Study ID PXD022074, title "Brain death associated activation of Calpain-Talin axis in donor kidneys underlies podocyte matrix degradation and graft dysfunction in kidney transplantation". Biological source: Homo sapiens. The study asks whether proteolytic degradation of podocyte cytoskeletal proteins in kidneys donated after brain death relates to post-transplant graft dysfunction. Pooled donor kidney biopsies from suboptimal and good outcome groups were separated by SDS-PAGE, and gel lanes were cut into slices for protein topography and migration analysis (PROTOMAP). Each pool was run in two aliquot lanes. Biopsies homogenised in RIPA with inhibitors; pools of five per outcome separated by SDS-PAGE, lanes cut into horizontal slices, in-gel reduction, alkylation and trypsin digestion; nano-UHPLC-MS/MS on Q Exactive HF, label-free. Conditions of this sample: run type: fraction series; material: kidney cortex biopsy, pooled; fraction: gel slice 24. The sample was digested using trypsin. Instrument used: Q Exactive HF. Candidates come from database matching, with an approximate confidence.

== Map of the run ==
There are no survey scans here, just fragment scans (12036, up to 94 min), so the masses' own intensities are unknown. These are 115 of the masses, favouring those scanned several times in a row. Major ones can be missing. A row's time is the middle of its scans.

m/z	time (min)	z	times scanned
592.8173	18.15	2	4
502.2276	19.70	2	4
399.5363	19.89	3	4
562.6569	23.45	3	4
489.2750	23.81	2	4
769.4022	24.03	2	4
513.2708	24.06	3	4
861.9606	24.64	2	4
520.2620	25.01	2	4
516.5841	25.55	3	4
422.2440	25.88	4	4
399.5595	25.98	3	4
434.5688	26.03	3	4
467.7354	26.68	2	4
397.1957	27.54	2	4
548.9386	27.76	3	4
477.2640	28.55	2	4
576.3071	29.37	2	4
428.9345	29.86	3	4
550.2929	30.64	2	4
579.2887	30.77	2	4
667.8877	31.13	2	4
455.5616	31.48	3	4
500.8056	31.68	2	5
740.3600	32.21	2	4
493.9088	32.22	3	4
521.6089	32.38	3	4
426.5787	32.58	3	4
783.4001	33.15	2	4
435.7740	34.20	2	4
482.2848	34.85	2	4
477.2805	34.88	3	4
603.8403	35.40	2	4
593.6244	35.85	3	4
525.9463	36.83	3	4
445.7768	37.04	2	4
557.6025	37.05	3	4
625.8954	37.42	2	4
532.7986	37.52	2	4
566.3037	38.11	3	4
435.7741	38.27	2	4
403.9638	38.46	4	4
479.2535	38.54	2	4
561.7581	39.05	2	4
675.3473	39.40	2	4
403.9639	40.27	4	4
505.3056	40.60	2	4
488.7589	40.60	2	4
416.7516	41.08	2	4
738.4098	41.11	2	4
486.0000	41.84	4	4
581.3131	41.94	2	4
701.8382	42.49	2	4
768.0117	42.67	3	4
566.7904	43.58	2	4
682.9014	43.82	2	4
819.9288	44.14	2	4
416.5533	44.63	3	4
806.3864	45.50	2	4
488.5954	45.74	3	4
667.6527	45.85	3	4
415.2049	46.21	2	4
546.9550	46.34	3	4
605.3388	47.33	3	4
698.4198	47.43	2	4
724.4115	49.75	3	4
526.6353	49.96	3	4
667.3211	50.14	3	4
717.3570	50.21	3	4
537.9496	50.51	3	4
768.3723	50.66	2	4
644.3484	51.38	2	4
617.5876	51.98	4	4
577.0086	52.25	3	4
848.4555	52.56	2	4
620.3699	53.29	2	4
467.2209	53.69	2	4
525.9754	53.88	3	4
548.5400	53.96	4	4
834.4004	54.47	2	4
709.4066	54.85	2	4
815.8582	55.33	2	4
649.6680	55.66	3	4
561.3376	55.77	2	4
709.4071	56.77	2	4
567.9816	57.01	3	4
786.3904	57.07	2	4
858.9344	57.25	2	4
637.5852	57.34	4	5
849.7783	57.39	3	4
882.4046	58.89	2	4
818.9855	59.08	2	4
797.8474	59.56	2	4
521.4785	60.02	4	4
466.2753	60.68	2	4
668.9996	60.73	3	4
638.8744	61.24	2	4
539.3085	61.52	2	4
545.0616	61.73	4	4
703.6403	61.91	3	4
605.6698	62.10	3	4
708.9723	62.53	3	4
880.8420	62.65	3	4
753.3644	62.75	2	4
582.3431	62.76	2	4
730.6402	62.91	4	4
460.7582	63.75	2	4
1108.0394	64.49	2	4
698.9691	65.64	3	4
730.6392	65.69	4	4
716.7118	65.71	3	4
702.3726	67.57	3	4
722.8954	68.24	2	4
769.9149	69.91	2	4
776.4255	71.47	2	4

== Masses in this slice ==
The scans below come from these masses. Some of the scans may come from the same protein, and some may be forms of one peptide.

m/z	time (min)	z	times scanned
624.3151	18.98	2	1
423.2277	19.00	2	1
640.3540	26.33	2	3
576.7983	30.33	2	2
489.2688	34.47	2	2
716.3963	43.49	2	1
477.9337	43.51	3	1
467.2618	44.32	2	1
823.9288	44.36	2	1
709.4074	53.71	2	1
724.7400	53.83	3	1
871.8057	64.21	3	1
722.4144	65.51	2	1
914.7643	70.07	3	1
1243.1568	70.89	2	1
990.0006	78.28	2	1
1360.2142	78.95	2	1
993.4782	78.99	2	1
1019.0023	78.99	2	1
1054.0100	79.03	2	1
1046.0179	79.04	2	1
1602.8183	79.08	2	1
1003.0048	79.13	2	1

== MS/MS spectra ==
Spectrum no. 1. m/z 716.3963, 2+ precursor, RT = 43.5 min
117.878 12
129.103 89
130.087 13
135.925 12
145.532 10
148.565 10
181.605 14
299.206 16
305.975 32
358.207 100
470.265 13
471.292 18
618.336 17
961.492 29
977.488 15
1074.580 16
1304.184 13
Rank 1: LGGVKYDIDLPNK - strong, 90%
Ion assignments: 129.103 -> y1-H2O | 130.087 -> y1-NH3 | 358.207 -> y3 | 471.292 -> y4 | 961.492 -> b9 | 977.488 -> y8 | 1074.580 -> b10

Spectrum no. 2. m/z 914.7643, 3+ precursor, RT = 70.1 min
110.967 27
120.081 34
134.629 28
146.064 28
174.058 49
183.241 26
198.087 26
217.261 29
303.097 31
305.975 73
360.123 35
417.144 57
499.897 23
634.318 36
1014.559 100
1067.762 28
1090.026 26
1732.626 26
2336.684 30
Rank 1: [Acetyl]-MEGGFGSDFGGSGSGKLDPGLIMEQVK - strong, 90%
Ion assignments: 120.081 -> immonium F | 146.064 -> a1 | 174.058 -> b1 | 303.097 -> b2 | 360.123 -> b3 | 417.144 -> b4 | 634.318 -> y5 | 1014.559 -> y9 | 1090.026 -> y22++

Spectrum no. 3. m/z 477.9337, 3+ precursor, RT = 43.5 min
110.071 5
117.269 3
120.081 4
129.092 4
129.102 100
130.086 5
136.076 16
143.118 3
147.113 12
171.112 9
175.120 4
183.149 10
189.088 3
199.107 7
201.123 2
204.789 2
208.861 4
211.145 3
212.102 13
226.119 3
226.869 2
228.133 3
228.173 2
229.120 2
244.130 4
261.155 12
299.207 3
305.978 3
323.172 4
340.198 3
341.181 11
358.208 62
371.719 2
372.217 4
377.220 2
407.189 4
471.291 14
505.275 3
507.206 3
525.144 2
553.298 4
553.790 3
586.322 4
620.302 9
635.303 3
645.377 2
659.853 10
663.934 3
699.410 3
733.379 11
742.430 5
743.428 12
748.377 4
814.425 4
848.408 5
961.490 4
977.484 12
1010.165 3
The same neutral mass as scan 1, in a different charge state and at about the same time. Shared peaks include scan 1's b9, y3, y4 and y8.
Rank 1: LGGVKYDIDLPNK - very strong, 99%
Ion assignments: 129.102 -> y1-H2O | 130.086 -> y1-NH3 | 136.076 -> immonium Y | 143.118 -> a2 | 147.113 -> y1 | 171.112 -> b2 | 183.149 -> internal LP-CO | 201.123 -> internal DI-CO | 211.145 -> internal LP | 212.102 -> internal PN | 228.133 -> b3 | 229.120 -> internal DI | 244.130 -> y2-NH3 | 261.155 -> y2 | 340.198 -> y3-H2O | 341.181 -> y3-NH3 | 358.208 -> y3 | 407.189 -> internal KYD | 471.291 -> y4 | 507.206 -> internal YDID | 553.298 -> y9++ | 586.322 -> y5 | 659.853 -> y12++ | 699.410 -> y6 | 733.379 -> b7 | 814.425 -> y7 | 961.490 -> b9 | 977.484 -> y8

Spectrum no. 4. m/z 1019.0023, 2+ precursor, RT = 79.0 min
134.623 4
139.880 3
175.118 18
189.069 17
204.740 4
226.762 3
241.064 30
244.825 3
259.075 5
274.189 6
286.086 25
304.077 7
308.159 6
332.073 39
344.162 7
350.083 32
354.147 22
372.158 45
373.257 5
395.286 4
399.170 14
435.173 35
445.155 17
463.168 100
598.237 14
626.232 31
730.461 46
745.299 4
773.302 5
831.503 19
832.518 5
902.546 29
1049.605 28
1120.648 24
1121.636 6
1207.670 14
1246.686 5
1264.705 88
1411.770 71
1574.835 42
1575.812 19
Rank 1: [Acetyl]-M[Oxidation]C[Carbamidomethyl]LYFGSAFATPFLVVR - strong, 90%
Ion assignments: 175.118 -> y1 | 274.189 -> y2 | 286.086 -> b2-CH4SO | 332.073 -> b2-H2O | 350.083 -> b2 | 373.257 -> y3 | 399.170 -> b3-CH4SO | 435.173 -> a3 | 445.155 -> b3-H2O | 463.168 -> b3 | 598.237 -> a4 | 626.232 -> b4 | 730.461 -> y6 | 745.299 -> a5 | 773.302 -> b5 | 831.503 -> y7 | 902.546 -> y8 | 1049.605 -> y9 | 1120.648 -> y10 | 1207.670 -> y11 | 1246.686 -> y12-H2O | 1264.705 -> y12 | 1411.770 -> y13 | 1574.835 -> y14

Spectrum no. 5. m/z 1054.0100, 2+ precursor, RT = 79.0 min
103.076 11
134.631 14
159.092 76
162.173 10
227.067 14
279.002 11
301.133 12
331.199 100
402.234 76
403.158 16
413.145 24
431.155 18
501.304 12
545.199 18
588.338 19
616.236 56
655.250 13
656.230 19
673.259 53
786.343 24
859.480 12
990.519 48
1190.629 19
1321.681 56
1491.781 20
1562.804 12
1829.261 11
Rank 1: [Acetyl]-DSWNAGIMTVMSALSVAPSK - strong, 85%
Ion assignments: 159.092 -> immonium W | 227.067 -> b2-H2O | 331.199 -> y3 | 402.234 -> y4 | 403.158 -> a3 | 413.145 -> b3-H2O | 431.155 -> b3 | 501.304 -> y5 | 545.199 -> b4 | 588.338 -> y6 | 616.236 -> b5 | 655.250 -> b6-H2O | 656.230 -> b6-NH3 | 673.259 -> b6 | 786.343 -> b7 | 859.480 -> y9 | 990.519 -> y10 | 1190.629 -> y12 | 1321.681 -> y13 | 1491.781 -> y15 | 1562.804 -> y16

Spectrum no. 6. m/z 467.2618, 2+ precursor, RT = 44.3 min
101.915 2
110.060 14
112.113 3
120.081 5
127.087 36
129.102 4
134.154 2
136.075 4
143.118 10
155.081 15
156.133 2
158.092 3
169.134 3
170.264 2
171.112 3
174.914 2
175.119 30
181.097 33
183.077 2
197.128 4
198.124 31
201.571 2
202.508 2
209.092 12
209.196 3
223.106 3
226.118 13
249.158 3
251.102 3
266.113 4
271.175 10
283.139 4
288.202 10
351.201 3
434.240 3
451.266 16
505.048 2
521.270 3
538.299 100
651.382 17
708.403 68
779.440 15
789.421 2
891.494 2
Rank 1: [Delta:H(2)C(2)]-QAGLSYIR - strong, 90%
Ion assignments: 127.087 -> a1 | 136.075 -> immonium Y | 143.118 -> internal GL-CO | 155.081 -> b1 | 158.092 -> y1-NH3 | 171.112 -> internal GL | 175.119 -> y1 | 198.124 -> a2 | 209.092 -> b2-NH3 | 223.106 -> internal SY-CO | 226.118 -> b2 | 251.102 -> internal SY | 266.113 -> b3-NH3 | 271.175 -> y2-NH3 | 283.139 -> b3 | 288.202 -> y2 | 434.240 -> y3-NH3 | 451.266 -> y3 | 521.270 -> y4-NH3 | 538.299 -> y4 | 651.382 -> y5 | 708.403 -> y6 | 779.440 -> y7

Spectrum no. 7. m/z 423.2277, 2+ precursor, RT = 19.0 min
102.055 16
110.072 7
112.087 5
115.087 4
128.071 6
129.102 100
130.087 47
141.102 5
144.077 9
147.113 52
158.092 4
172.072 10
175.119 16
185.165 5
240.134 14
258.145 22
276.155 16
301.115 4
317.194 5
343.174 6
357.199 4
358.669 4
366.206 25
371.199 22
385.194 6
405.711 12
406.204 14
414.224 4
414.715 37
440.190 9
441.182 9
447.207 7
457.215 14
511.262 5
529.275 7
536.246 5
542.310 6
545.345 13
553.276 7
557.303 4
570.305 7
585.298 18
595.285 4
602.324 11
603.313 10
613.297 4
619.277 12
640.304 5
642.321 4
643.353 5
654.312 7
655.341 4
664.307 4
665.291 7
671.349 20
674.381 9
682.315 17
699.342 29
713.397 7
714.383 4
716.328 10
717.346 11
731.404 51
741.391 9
Rank 1: NGERIEK - very strong, 99%
Ion assignments: 102.055 -> immonium E | 112.087 -> immonium R-NH3 | 129.102 -> y1-H2O | 130.087 -> y1-NH3 | 144.077 -> a2 | 147.113 -> y1 | 172.072 -> b2 | 258.145 -> y2-H2O | 276.155 -> y2 | 301.115 -> b3 | 343.174 -> internal GER | 357.199 -> y6-H2O++ | 366.206 -> y6++ | 414.224 -> prec-H2O++ | 414.715 -> prec-NH3++ | 440.190 -> b4-NH3 | 457.215 -> b4 | 545.345 -> y4 | 553.276 -> b5-NH3 | 570.305 -> b5 | 671.349 -> a6 | 674.381 -> y5 | 682.315 -> b6-NH3 | 699.342 -> b6 | 713.397 -> y6-H2O | 714.383 -> y6-NH3 | 731.404 -> y6

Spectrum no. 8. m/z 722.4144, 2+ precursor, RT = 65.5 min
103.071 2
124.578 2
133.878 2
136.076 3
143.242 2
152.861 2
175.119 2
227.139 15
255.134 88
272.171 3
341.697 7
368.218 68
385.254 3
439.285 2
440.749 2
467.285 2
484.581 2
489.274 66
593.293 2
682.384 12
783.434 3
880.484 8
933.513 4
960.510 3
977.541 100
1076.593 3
Rank 1: [Delta:H(2)C(2)]-VELVPPTPAEIPR - strong, 85%
Ion assignments: 175.119 -> y1 | 227.139 -> a2 | 255.134 -> b2 | 272.171 -> y2 | 341.697 -> y6++ | 368.218 -> b3 | 385.254 -> y3 | 440.749 -> y8++ | 467.285 -> b4 | 489.274 -> y9++ | 593.293 -> internal PPTPAE | 682.384 -> y6 | 783.434 -> y7 | 880.484 -> y8 | 960.510 -> y9-NH3 | 977.541 -> y9

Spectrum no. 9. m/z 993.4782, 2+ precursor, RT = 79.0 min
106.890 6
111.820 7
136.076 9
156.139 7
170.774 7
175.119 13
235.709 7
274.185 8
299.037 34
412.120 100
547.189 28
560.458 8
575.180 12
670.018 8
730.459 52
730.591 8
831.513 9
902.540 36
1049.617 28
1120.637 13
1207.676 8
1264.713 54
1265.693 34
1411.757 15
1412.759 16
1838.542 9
Compared with scan 4, the neutral mass is about 51.05 Da lighter. Recurring here: that scan's y6, y7, y8, y9, y10, y11, y12 and y13. Moved by the same mass: that scan's b2 to 299.037, b3 to 412.120, b4 to 575.180.
Rank 1: M[Oxidation]C[Trioxidation]LYFGSAFATPFLVVR - strong, 90%
Ion assignments: 136.076 -> immonium Y | 175.119 -> y1 | 274.185 -> y2 | 299.037 -> b2 | 412.120 -> b3 | 547.189 -> a4 | 575.180 -> b4 | 730.459 -> y6 | 831.513 -> y7 | 902.540 -> y8 | 1049.617 -> y9 | 1120.637 -> y10 | 1207.676 -> y11 | 1264.713 -> y12 | 1411.757 -> y13 | 1412.759 -> y13 isotope

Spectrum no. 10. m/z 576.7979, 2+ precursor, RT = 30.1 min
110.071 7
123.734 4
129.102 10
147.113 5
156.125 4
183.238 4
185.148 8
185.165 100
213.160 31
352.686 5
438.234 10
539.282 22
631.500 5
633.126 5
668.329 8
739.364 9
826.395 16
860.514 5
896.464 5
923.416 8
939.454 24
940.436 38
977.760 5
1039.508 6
Rank 1: IVNSAQ[Deamidated]TGSFK - very strong, 99%
Ion assignments: 129.102 -> y1-H2O | 147.113 -> y1 | 185.165 -> a2 | 213.160 -> b2 | 438.234 -> y4 | 539.282 -> y5 | 668.329 -> y6 | 739.364 -> y7 | 826.395 -> y8 | 923.416 -> y9-NH3 | 940.436 -> y9 | 1039.508 -> y10

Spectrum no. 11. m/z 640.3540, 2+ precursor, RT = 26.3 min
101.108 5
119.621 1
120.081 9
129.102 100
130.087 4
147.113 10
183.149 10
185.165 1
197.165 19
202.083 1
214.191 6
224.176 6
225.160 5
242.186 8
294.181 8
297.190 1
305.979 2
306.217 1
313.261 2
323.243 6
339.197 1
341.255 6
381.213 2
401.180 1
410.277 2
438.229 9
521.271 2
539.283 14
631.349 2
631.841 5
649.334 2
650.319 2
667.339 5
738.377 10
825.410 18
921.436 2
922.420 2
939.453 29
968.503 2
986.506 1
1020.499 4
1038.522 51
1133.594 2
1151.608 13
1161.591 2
Rank 1: KIVNSAQTGSFK - very strong, 99%
Ion assignments: 101.108 -> a1 | 120.081 -> immonium F | 129.102 -> y1-H2O | 130.087 -> y1-NH3 | 147.113 -> y1 | 202.083 -> internal NS | 214.191 -> a2 | 224.176 -> b2-H2O | 225.160 -> b2-NH3 | 242.186 -> b2 | 294.181 -> y2 | 313.261 -> a3 | 323.243 -> b3-H2O | 341.255 -> b3 | 381.213 -> y3 | 401.180 -> internal NSAQ | 521.271 -> y5-H2O | 539.283 -> y5 | 631.349 -> prec-H2O++ | 631.841 -> prec-NH3++ | 649.334 -> y6-H2O | 650.319 -> y6-NH3 | 667.339 -> y6 | 738.377 -> y7 | 825.410 -> y8 | 921.436 -> y9-H2O | 922.420 -> y9-NH3 | 939.453 -> y9 | 1038.522 -> y10 | 1133.594 -> b11 | 1151.608 -> y11

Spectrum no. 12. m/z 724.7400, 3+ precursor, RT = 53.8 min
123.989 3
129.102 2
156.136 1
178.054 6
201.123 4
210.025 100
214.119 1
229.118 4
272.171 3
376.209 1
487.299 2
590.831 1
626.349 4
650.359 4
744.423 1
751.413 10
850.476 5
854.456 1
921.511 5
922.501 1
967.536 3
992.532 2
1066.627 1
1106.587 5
Rank 1: N[Deamidated]LVEKTPALVNAAVTYSKPR - strong, 95%
Ion assignments: 201.123 -> a2 | 229.118 -> b2 | 272.171 -> y2 | 376.209 -> y6++ | 487.299 -> y4 | 590.831 -> b11++ | 626.349 -> b12++ | 650.359 -> y5 | 751.413 -> y6 | 850.476 -> y7 | 854.456 -> b8 | 921.511 -> y8 | 967.536 -> b9 | 1066.627 -> b10 | 1106.587 -> y10

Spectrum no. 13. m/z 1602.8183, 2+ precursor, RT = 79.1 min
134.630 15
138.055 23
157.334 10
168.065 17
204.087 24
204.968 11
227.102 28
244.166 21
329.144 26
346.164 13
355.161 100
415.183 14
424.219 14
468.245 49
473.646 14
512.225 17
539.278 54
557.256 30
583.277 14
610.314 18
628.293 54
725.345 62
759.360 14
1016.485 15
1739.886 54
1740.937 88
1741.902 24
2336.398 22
Rank 1: ADEVAAAPEQIAADIPEVVVSLAWDESLAPK - weak, 60%
Ion assignments: 244.166 -> y2 | 355.161 -> internal PEQ | 415.183 -> b4 | 468.245 -> internal PEQI | 539.278 -> internal PEQIA | 557.256 -> b6 | 610.314 -> internal PEQIAA | 628.293 -> b7 | 725.345 -> b8

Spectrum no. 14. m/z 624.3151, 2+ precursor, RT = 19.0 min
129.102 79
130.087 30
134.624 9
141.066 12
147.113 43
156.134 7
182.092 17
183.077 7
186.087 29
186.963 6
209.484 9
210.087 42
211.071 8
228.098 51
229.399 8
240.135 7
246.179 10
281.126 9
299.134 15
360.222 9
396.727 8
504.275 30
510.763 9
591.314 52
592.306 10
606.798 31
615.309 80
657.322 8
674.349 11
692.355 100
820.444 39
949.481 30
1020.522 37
Rank 1: [Acetyl]-ANAEKTSGSNVK - moderate, 75%
Ion assignments: 129.102 -> y1-H2O | 130.087 -> y1-NH3 | 147.113 -> y1 | 186.087 -> internal NA | 210.087 -> b2-H2O | 211.071 -> b2-NH3 | 228.098 -> b2 | 246.179 -> y2 | 281.126 -> b3-H2O | 299.134 -> b3 | 360.222 -> y3 | 504.275 -> y5 | 510.763 -> y10++ | 591.314 -> y6 | 615.309 -> prec-H2O++ | 657.322 -> b6 | 674.349 -> y7-H2O | 692.355 -> y7 | 820.444 -> y8 | 949.481 -> y9 | 1020.522 -> y10

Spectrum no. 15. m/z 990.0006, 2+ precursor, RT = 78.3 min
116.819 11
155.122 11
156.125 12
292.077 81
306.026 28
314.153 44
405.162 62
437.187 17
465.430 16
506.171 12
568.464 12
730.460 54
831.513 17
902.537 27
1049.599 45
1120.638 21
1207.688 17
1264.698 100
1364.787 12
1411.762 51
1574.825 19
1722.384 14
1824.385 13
Relative to scan 9, the neutral mass is about 6.96 Da lighter. Shared peaks include scan 9's y6, y7, y8, y9, y10, y11, y12 and y13. Moved by the same mass: that scan's b2 to 292.077, b3 to 405.162.
Rank 1: MC[Carbamidomethyl]LYFGSAFATPFLVVR - very strong, 99%
Ion assignments: 292.077 -> b2 | 405.162 -> b3 | 730.460 -> y6 | 831.513 -> y7 | 902.537 -> y8 | 1049.599 -> y9 | 1120.638 -> y10 | 1207.688 -> y11 | 1264.698 -> y12 | 1411.762 -> y13 | 1574.825 -> y14

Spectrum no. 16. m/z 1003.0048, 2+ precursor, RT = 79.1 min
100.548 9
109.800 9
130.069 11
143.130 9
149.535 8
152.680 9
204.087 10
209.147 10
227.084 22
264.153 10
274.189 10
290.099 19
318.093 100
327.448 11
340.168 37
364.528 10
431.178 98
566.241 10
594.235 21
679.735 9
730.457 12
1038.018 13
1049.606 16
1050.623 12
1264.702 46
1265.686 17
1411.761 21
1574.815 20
Rank 1: [Delta:H(2)C(2)]-MC[Carbamidomethyl]LYFGSAFATPFLVVR - weak, 40%
Ion assignments: 130.069 -> a1 | 274.189 -> y2 | 290.099 -> a2 | 318.093 -> b2 | 431.178 -> b3 | 566.241 -> a4 | 594.235 -> b4 | 730.457 -> y6 | 1049.606 -> y9 | 1264.702 -> y12 | 1411.761 -> y13 | 1574.815 -> y14

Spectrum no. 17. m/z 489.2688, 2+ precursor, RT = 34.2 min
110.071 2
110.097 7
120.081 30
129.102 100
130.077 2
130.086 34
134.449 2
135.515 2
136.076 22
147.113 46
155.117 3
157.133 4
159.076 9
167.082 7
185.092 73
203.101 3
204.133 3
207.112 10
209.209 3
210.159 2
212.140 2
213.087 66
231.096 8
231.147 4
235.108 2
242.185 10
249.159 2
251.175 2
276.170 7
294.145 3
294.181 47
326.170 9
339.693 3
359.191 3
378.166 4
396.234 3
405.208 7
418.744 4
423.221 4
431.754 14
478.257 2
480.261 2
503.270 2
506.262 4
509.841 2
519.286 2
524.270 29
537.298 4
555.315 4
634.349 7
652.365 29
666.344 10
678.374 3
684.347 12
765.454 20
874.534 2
Rank 1: [Delta:H(2)C(2)]-DALKTEFK - strong, 90%
Ion assignments: 120.081 -> immonium F | 129.102 -> y1-H2O | 130.086 -> y1-NH3 | 147.113 -> y1 | 185.092 -> a2 | 203.101 -> internal TE-CO | 213.087 -> b2 | 231.096 -> internal TE | 242.185 -> internal LK | 276.170 -> y2-H2O | 294.181 -> y2 | 326.170 -> b3 | 359.191 -> internal KTE | 378.166 -> internal TEF | 405.208 -> y3-H2O | 418.744 -> y7++ | 423.221 -> y3 | 480.261 -> prec-H2O++ | 506.262 -> y4-H2O | 524.270 -> y4 | 537.298 -> b5-H2O | 555.315 -> b5 | 634.349 -> y5-H2O | 652.365 -> y5 | 666.344 -> b6-H2O | 765.454 -> y6

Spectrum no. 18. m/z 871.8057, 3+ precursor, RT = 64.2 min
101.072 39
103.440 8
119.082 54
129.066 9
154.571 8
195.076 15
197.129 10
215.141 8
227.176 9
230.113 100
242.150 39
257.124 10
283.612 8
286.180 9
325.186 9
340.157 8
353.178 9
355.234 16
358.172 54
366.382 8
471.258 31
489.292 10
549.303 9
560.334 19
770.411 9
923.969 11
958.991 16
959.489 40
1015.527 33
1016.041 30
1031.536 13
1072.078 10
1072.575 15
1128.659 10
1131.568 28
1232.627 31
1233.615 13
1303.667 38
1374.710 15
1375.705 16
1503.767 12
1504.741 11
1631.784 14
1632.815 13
Rank 1: TQQLLLATLQEAATTQENVAWRK - very strong, 99%
Ion assignments: 101.072 -> immonium Q | 227.176 -> internal LL | 230.113 -> b2 | 242.150 -> internal QL | 257.124 -> internal QQ | 340.157 -> b3-H2O | 355.234 -> internal QLL | 358.172 -> b3 | 471.258 -> b4 | 489.292 -> y3 | 560.334 -> y4 | 958.991 -> y17++ | 1015.527 -> y18++ | 1072.078 -> y19++ | 1072.575 -> y19++ isotope | 1131.568 -> y9 | 1232.627 -> y10 | 1303.667 -> y11 | 1374.710 -> y12 | 1375.705 -> y12 isotope | 1503.767 -> y13 | 1631.784 -> y14

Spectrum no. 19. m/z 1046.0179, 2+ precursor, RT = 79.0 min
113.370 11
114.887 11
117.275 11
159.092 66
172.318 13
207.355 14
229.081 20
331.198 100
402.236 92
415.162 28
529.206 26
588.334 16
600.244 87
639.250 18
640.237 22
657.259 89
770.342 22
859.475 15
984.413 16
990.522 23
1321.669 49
Compared with scan 5, the neutral mass is about 15.98 Da lighter. Recurring here: scan 5's y3, y4, y6, y9, y10 and y13. Shifted by that mass: scan 5's b3 to 415.162, b4 to 529.206, b5 to 600.244, b6 to 657.259, b7 to 770.342.
Rank 1: [Delta:H(2)C(2)]-DSWNAGIMTVMSALSVAPSK - strong, 90%
Ion assignments: 159.092 -> immonium W | 229.081 -> b2 | 331.198 -> y3 | 402.236 -> y4 | 415.162 -> b3 | 529.206 -> b4 | 588.334 -> y6 | 600.244 -> b5 | 639.250 -> b6-H2O | 640.237 -> b6-NH3 | 657.259 -> b6 | 770.342 -> b7 | 859.475 -> y9 | 984.413 -> b9-H2O | 990.522 -> y10 | 1321.669 -> y13

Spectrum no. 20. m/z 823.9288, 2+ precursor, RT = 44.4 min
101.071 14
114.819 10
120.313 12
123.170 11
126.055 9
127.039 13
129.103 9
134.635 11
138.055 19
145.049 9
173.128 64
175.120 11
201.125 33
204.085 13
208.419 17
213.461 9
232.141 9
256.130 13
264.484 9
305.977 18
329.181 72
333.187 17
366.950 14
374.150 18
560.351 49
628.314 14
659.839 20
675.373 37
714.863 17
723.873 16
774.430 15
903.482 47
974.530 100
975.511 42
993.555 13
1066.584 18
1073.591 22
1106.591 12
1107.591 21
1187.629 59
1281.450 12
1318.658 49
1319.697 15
Rank 1: SIQMNVAEVDKVTGR - very strong, 99%
Ion assignments: 101.071 -> immonium Q | 173.128 -> a2 | 175.120 -> y1 | 201.125 -> b2 | 232.141 -> y2 | 329.181 -> b3 | 333.187 -> y3 | 374.150 -> internal QMN | 560.351 -> y5 | 659.839 -> y12++ | 675.373 -> y6 | 714.863 -> y13-H2O++ | 723.873 -> y13++ | 903.482 -> y8 | 974.530 -> y9 | 1073.591 -> y10 | 1187.629 -> y11 | 1318.658 -> y12

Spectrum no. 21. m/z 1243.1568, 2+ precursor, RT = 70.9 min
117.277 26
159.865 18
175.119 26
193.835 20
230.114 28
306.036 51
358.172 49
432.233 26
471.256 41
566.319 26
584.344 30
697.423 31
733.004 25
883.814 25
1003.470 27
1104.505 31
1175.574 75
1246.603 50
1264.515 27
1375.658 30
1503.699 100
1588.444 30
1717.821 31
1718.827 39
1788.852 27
Compared with scan 18, the neutral mass is about 128.10 Da lighter. The peaks in common include scan 18's b2, b3 and b4. Shifted by that mass: scan 18's y4 to 432.233 (y3 here), y11 to 1175.574 (y10 here), y12 to 1246.603 (y11 here), y13 to 1375.658 (y12 here), y14 to 1503.699 (y13 here).
Rank 1: TQQLLLATLQEAATTQENVAWR - very strong, 99%
Ion assignments: 175.119 -> y1 | 230.114 -> b2 | 358.172 -> b3 | 432.233 -> y3 | 471.256 -> b4 | 566.319 -> b5-H2O | 584.344 -> b5 | 697.423 -> b6 | 1175.574 -> y10 | 1246.603 -> y11 | 1375.658 -> y12 | 1503.699 -> y13 | 1717.821 -> y15 | 1718.827 -> y15 isotope

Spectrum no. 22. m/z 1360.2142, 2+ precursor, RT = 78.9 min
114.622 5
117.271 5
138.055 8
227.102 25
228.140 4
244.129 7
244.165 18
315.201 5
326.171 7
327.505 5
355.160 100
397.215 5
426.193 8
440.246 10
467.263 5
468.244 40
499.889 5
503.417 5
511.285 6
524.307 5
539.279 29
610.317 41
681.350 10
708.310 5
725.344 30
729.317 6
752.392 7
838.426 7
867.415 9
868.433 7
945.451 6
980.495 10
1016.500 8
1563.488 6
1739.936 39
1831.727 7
Rank 1: AAPEQIAADIPEVVVSLAWDESLAPK - strong, 90%
Ion assignments: 244.165 -> y2 | 315.201 -> y3 | 326.171 -> internal DIP | 355.160 -> internal PEQ | 426.193 -> internal APEQ | 468.244 -> internal PEQI | 524.307 -> internal PEVVV | 539.279 -> internal PEQIA | 610.317 -> b6 | 681.350 -> b7 | 752.392 -> b8 | 867.415 -> b9 | 945.451 -> y8 | 980.495 -> b10 | 1016.500 -> y9 | 1739.936 -> y16

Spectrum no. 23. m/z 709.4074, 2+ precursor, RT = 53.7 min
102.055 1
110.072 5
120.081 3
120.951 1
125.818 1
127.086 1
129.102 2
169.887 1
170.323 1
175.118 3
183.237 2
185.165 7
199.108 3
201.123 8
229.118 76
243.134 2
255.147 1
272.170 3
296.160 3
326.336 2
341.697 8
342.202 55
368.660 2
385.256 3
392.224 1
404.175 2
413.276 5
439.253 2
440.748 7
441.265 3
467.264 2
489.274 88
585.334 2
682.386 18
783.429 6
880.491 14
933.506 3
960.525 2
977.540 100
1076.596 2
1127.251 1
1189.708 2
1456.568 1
Relative to scan 8, this peptide measures about 26.01 Da lighter. The peaks in common include scan 8's y3, y6, y6++, y7, y8, y8++, y9 and y9++. Moved by the same mass: scan 8's b2 to 229.118, b3 to 342.202, b4 to 441.265.
Rank 1: VELVPPTPAEIPR - very strong, 99%
Ion assignments: 102.055 -> immonium E | 175.118 -> y1 | 199.108 -> internal PT | 201.123 -> a2 | 229.118 -> b2 | 243.134 -> internal EL | 255.147 -> y2-NH3 | 272.170 -> y2 | 296.160 -> internal PPT | 341.697 -> y6++ | 342.202 -> b3 | 385.256 -> y3 | 392.224 -> y7++ | 413.276 -> a4 | 439.253 -> internal ELVP | 440.748 -> y8++ | 441.265 -> b4 | 489.274 -> y9++ | 585.334 -> y5 | 682.386 -> y6 | 783.429 -> y7 | 880.491 -> y8 | 960.525 -> y9-NH3 | 977.540 -> y9 | 1076.596 -> y10 | 1189.708 -> y11

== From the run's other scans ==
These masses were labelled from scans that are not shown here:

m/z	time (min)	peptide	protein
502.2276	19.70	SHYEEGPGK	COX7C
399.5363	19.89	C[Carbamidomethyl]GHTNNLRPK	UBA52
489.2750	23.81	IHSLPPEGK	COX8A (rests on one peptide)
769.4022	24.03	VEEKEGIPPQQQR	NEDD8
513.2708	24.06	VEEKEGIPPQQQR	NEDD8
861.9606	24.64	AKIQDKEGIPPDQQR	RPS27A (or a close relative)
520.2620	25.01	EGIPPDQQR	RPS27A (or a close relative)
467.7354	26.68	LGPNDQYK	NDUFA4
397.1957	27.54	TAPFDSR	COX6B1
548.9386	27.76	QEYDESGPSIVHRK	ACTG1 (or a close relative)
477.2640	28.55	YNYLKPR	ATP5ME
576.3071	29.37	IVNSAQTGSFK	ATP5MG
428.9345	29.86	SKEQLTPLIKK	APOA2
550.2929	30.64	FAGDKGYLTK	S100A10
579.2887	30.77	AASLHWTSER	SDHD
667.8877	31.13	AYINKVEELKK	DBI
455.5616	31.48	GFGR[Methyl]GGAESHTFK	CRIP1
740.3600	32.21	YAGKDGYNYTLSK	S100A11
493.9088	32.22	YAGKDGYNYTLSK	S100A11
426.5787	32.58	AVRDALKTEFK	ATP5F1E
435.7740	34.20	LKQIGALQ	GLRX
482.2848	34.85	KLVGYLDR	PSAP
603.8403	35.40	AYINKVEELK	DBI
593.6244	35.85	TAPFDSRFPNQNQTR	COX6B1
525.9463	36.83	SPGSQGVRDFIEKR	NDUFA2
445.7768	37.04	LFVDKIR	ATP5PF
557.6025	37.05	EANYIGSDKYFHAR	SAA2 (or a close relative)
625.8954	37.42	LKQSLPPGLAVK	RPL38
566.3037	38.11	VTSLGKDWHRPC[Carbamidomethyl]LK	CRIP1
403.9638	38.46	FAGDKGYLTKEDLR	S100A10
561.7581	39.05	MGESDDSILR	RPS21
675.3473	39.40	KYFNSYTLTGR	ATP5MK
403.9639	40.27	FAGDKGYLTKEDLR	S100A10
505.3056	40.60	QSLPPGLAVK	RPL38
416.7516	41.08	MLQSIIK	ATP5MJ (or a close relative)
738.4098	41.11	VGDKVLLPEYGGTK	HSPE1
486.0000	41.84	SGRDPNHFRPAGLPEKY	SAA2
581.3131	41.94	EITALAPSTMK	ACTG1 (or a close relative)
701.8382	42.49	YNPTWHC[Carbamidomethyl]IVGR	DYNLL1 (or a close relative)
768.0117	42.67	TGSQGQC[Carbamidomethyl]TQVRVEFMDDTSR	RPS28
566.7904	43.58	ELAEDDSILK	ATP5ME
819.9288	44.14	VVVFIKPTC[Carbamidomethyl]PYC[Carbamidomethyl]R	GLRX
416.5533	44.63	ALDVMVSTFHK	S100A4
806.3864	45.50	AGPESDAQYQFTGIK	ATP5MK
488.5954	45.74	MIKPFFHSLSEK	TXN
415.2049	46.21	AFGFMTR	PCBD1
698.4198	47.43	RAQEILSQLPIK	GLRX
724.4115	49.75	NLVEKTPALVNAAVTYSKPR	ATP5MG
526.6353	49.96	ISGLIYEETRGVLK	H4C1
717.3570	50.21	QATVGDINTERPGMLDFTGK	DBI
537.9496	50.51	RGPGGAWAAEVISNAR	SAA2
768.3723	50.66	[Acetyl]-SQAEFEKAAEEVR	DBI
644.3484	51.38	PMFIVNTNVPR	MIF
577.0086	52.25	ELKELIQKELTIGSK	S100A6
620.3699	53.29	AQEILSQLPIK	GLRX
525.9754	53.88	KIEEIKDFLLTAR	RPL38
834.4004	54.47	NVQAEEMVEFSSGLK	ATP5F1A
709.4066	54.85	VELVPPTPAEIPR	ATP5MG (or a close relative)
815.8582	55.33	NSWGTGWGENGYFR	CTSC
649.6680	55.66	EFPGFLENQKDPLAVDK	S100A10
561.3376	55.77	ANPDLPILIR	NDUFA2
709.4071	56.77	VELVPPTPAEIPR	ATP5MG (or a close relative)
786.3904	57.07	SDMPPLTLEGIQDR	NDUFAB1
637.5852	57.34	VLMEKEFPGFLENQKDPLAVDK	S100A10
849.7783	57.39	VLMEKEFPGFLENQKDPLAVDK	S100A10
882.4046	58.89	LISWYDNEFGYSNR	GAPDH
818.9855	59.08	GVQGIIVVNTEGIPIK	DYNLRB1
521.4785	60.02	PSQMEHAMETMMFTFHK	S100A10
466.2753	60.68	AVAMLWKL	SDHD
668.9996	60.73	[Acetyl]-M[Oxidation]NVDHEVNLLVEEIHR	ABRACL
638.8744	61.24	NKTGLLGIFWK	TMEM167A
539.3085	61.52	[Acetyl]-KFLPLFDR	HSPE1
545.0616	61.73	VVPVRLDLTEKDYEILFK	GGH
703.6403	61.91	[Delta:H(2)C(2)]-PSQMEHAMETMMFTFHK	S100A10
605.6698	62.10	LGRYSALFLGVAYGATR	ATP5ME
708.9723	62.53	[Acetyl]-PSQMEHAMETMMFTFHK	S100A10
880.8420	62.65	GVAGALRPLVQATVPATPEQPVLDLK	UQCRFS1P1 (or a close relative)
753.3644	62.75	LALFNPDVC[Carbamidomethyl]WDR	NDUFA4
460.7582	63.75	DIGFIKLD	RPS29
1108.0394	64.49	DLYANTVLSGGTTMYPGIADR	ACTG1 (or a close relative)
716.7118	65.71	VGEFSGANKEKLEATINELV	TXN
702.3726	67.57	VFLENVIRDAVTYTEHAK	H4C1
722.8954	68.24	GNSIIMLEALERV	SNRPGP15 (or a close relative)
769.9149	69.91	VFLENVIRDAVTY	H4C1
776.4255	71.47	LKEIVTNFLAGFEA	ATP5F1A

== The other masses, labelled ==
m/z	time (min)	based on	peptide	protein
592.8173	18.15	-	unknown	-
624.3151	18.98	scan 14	[Acetyl]-ANAEKTSGSNVK (uncertain)	ATP5F1E, if the peptide is right
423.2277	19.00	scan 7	NGERIEK	B2M
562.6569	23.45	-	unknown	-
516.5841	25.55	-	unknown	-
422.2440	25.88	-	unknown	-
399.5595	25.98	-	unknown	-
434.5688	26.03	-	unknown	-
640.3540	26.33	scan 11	KIVNSAQTGSFK	ATP5MG
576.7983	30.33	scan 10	IVNSAQ[Deamidated]TGSFK	ATP5MG
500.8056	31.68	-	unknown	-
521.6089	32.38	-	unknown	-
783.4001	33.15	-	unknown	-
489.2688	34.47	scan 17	[Delta:H(2)C(2)]-DALKTEFK	ATP5F1E (or a close relative)
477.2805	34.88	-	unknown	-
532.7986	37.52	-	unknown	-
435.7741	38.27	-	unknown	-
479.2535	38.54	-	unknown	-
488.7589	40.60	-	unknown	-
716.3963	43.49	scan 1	LGGVKYDIDLPNK	ATOX1
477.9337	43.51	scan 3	LGGVKYDIDLPNK	ATOX1
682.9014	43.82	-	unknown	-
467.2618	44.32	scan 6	[Delta:H(2)C(2)]-QAGLSYIR	ATP5F1E (or a close relative)
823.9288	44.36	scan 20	SIQMNVAEVDKVTGR	RPS21
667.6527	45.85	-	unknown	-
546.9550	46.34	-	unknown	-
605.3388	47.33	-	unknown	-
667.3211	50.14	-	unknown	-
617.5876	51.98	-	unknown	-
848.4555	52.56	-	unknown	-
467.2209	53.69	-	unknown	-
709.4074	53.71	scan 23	VELVPPTPAEIPR	ATP5MG (or a close relative)
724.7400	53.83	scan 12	N[Deamidated]LVEKTPALVNAAVTYSKPR	ATP5MG
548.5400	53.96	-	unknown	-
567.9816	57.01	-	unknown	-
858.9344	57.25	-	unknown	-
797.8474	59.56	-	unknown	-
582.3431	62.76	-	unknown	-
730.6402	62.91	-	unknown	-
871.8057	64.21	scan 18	TQQLLLATLQEAATTQENVAWRK	UQCC3
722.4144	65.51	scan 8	[Delta:H(2)C(2)]-VELVPPTPAEIPR	ATP5MG (or a close relative)
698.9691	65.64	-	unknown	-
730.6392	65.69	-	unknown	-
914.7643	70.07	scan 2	[Acetyl]-MEGGFGSDFGGSGSGKLDPGLIMEQVK	TIMM13
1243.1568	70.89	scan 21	TQQLLLATLQEAATTQENVAWR	UQCC3
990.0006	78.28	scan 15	MC[Carbamidomethyl]LYFGSAFATPFLVVR	COX7C
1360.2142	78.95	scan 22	AAPEQIAADIPEVVVSLAWDESLAPK	DEFA1 (or a close relative)
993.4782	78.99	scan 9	M[Oxidation]C[Trioxidation]LYFGSAFATPFLVVR	COX7C
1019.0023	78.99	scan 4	[Acetyl]-M[Oxidation]C[Carbamidomethyl]LYFGSAFATPFLVVR	COX7C
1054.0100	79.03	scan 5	[Acetyl]-DSWNAGIMTVMSALSVAPSK	MICOS13
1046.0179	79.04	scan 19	[Delta:H(2)C(2)]-DSWNAGIMTVMSALSVAPSK	MICOS13
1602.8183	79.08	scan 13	ADEVAAAPEQIAADIPEVVVSLAWDESLAPK (uncertain)	DEFA1 (or a close relative), if the peptide is right
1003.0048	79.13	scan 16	[Delta:H(2)C(2)]-MC[Carbamidomethyl]LYFGSAFATPFLVVR (only a guess)	COX7C, if the peptide is right

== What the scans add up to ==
- Scans 6 and 17: 2 peptides of ATP synthase F(1) complex subunit epsilon, mitochondrial (ATP5F1E, P56381). These scans cover residues 7-14 and 25-32 of its 51 residues. Each could also come from a close relative. Scan 14 may belong here too.
- Scans 8, 10, 11, 12 and 23: 4 peptides of ATP synthase F(0) complex subunit g, mitochondrial (ATP5MG, O75964). These scans cover residues 7-26, 36-48 and 55-66 of its 103 residues. 1 of the peptides could also come from a close relative.
- Scans 18 and 21: 2 peptides of Ubiquinol-cytochrome-c reductase complex assembly factor 3 (UQCC3, Q6UW78). These scans cover residues 56-78 of its 93 residues.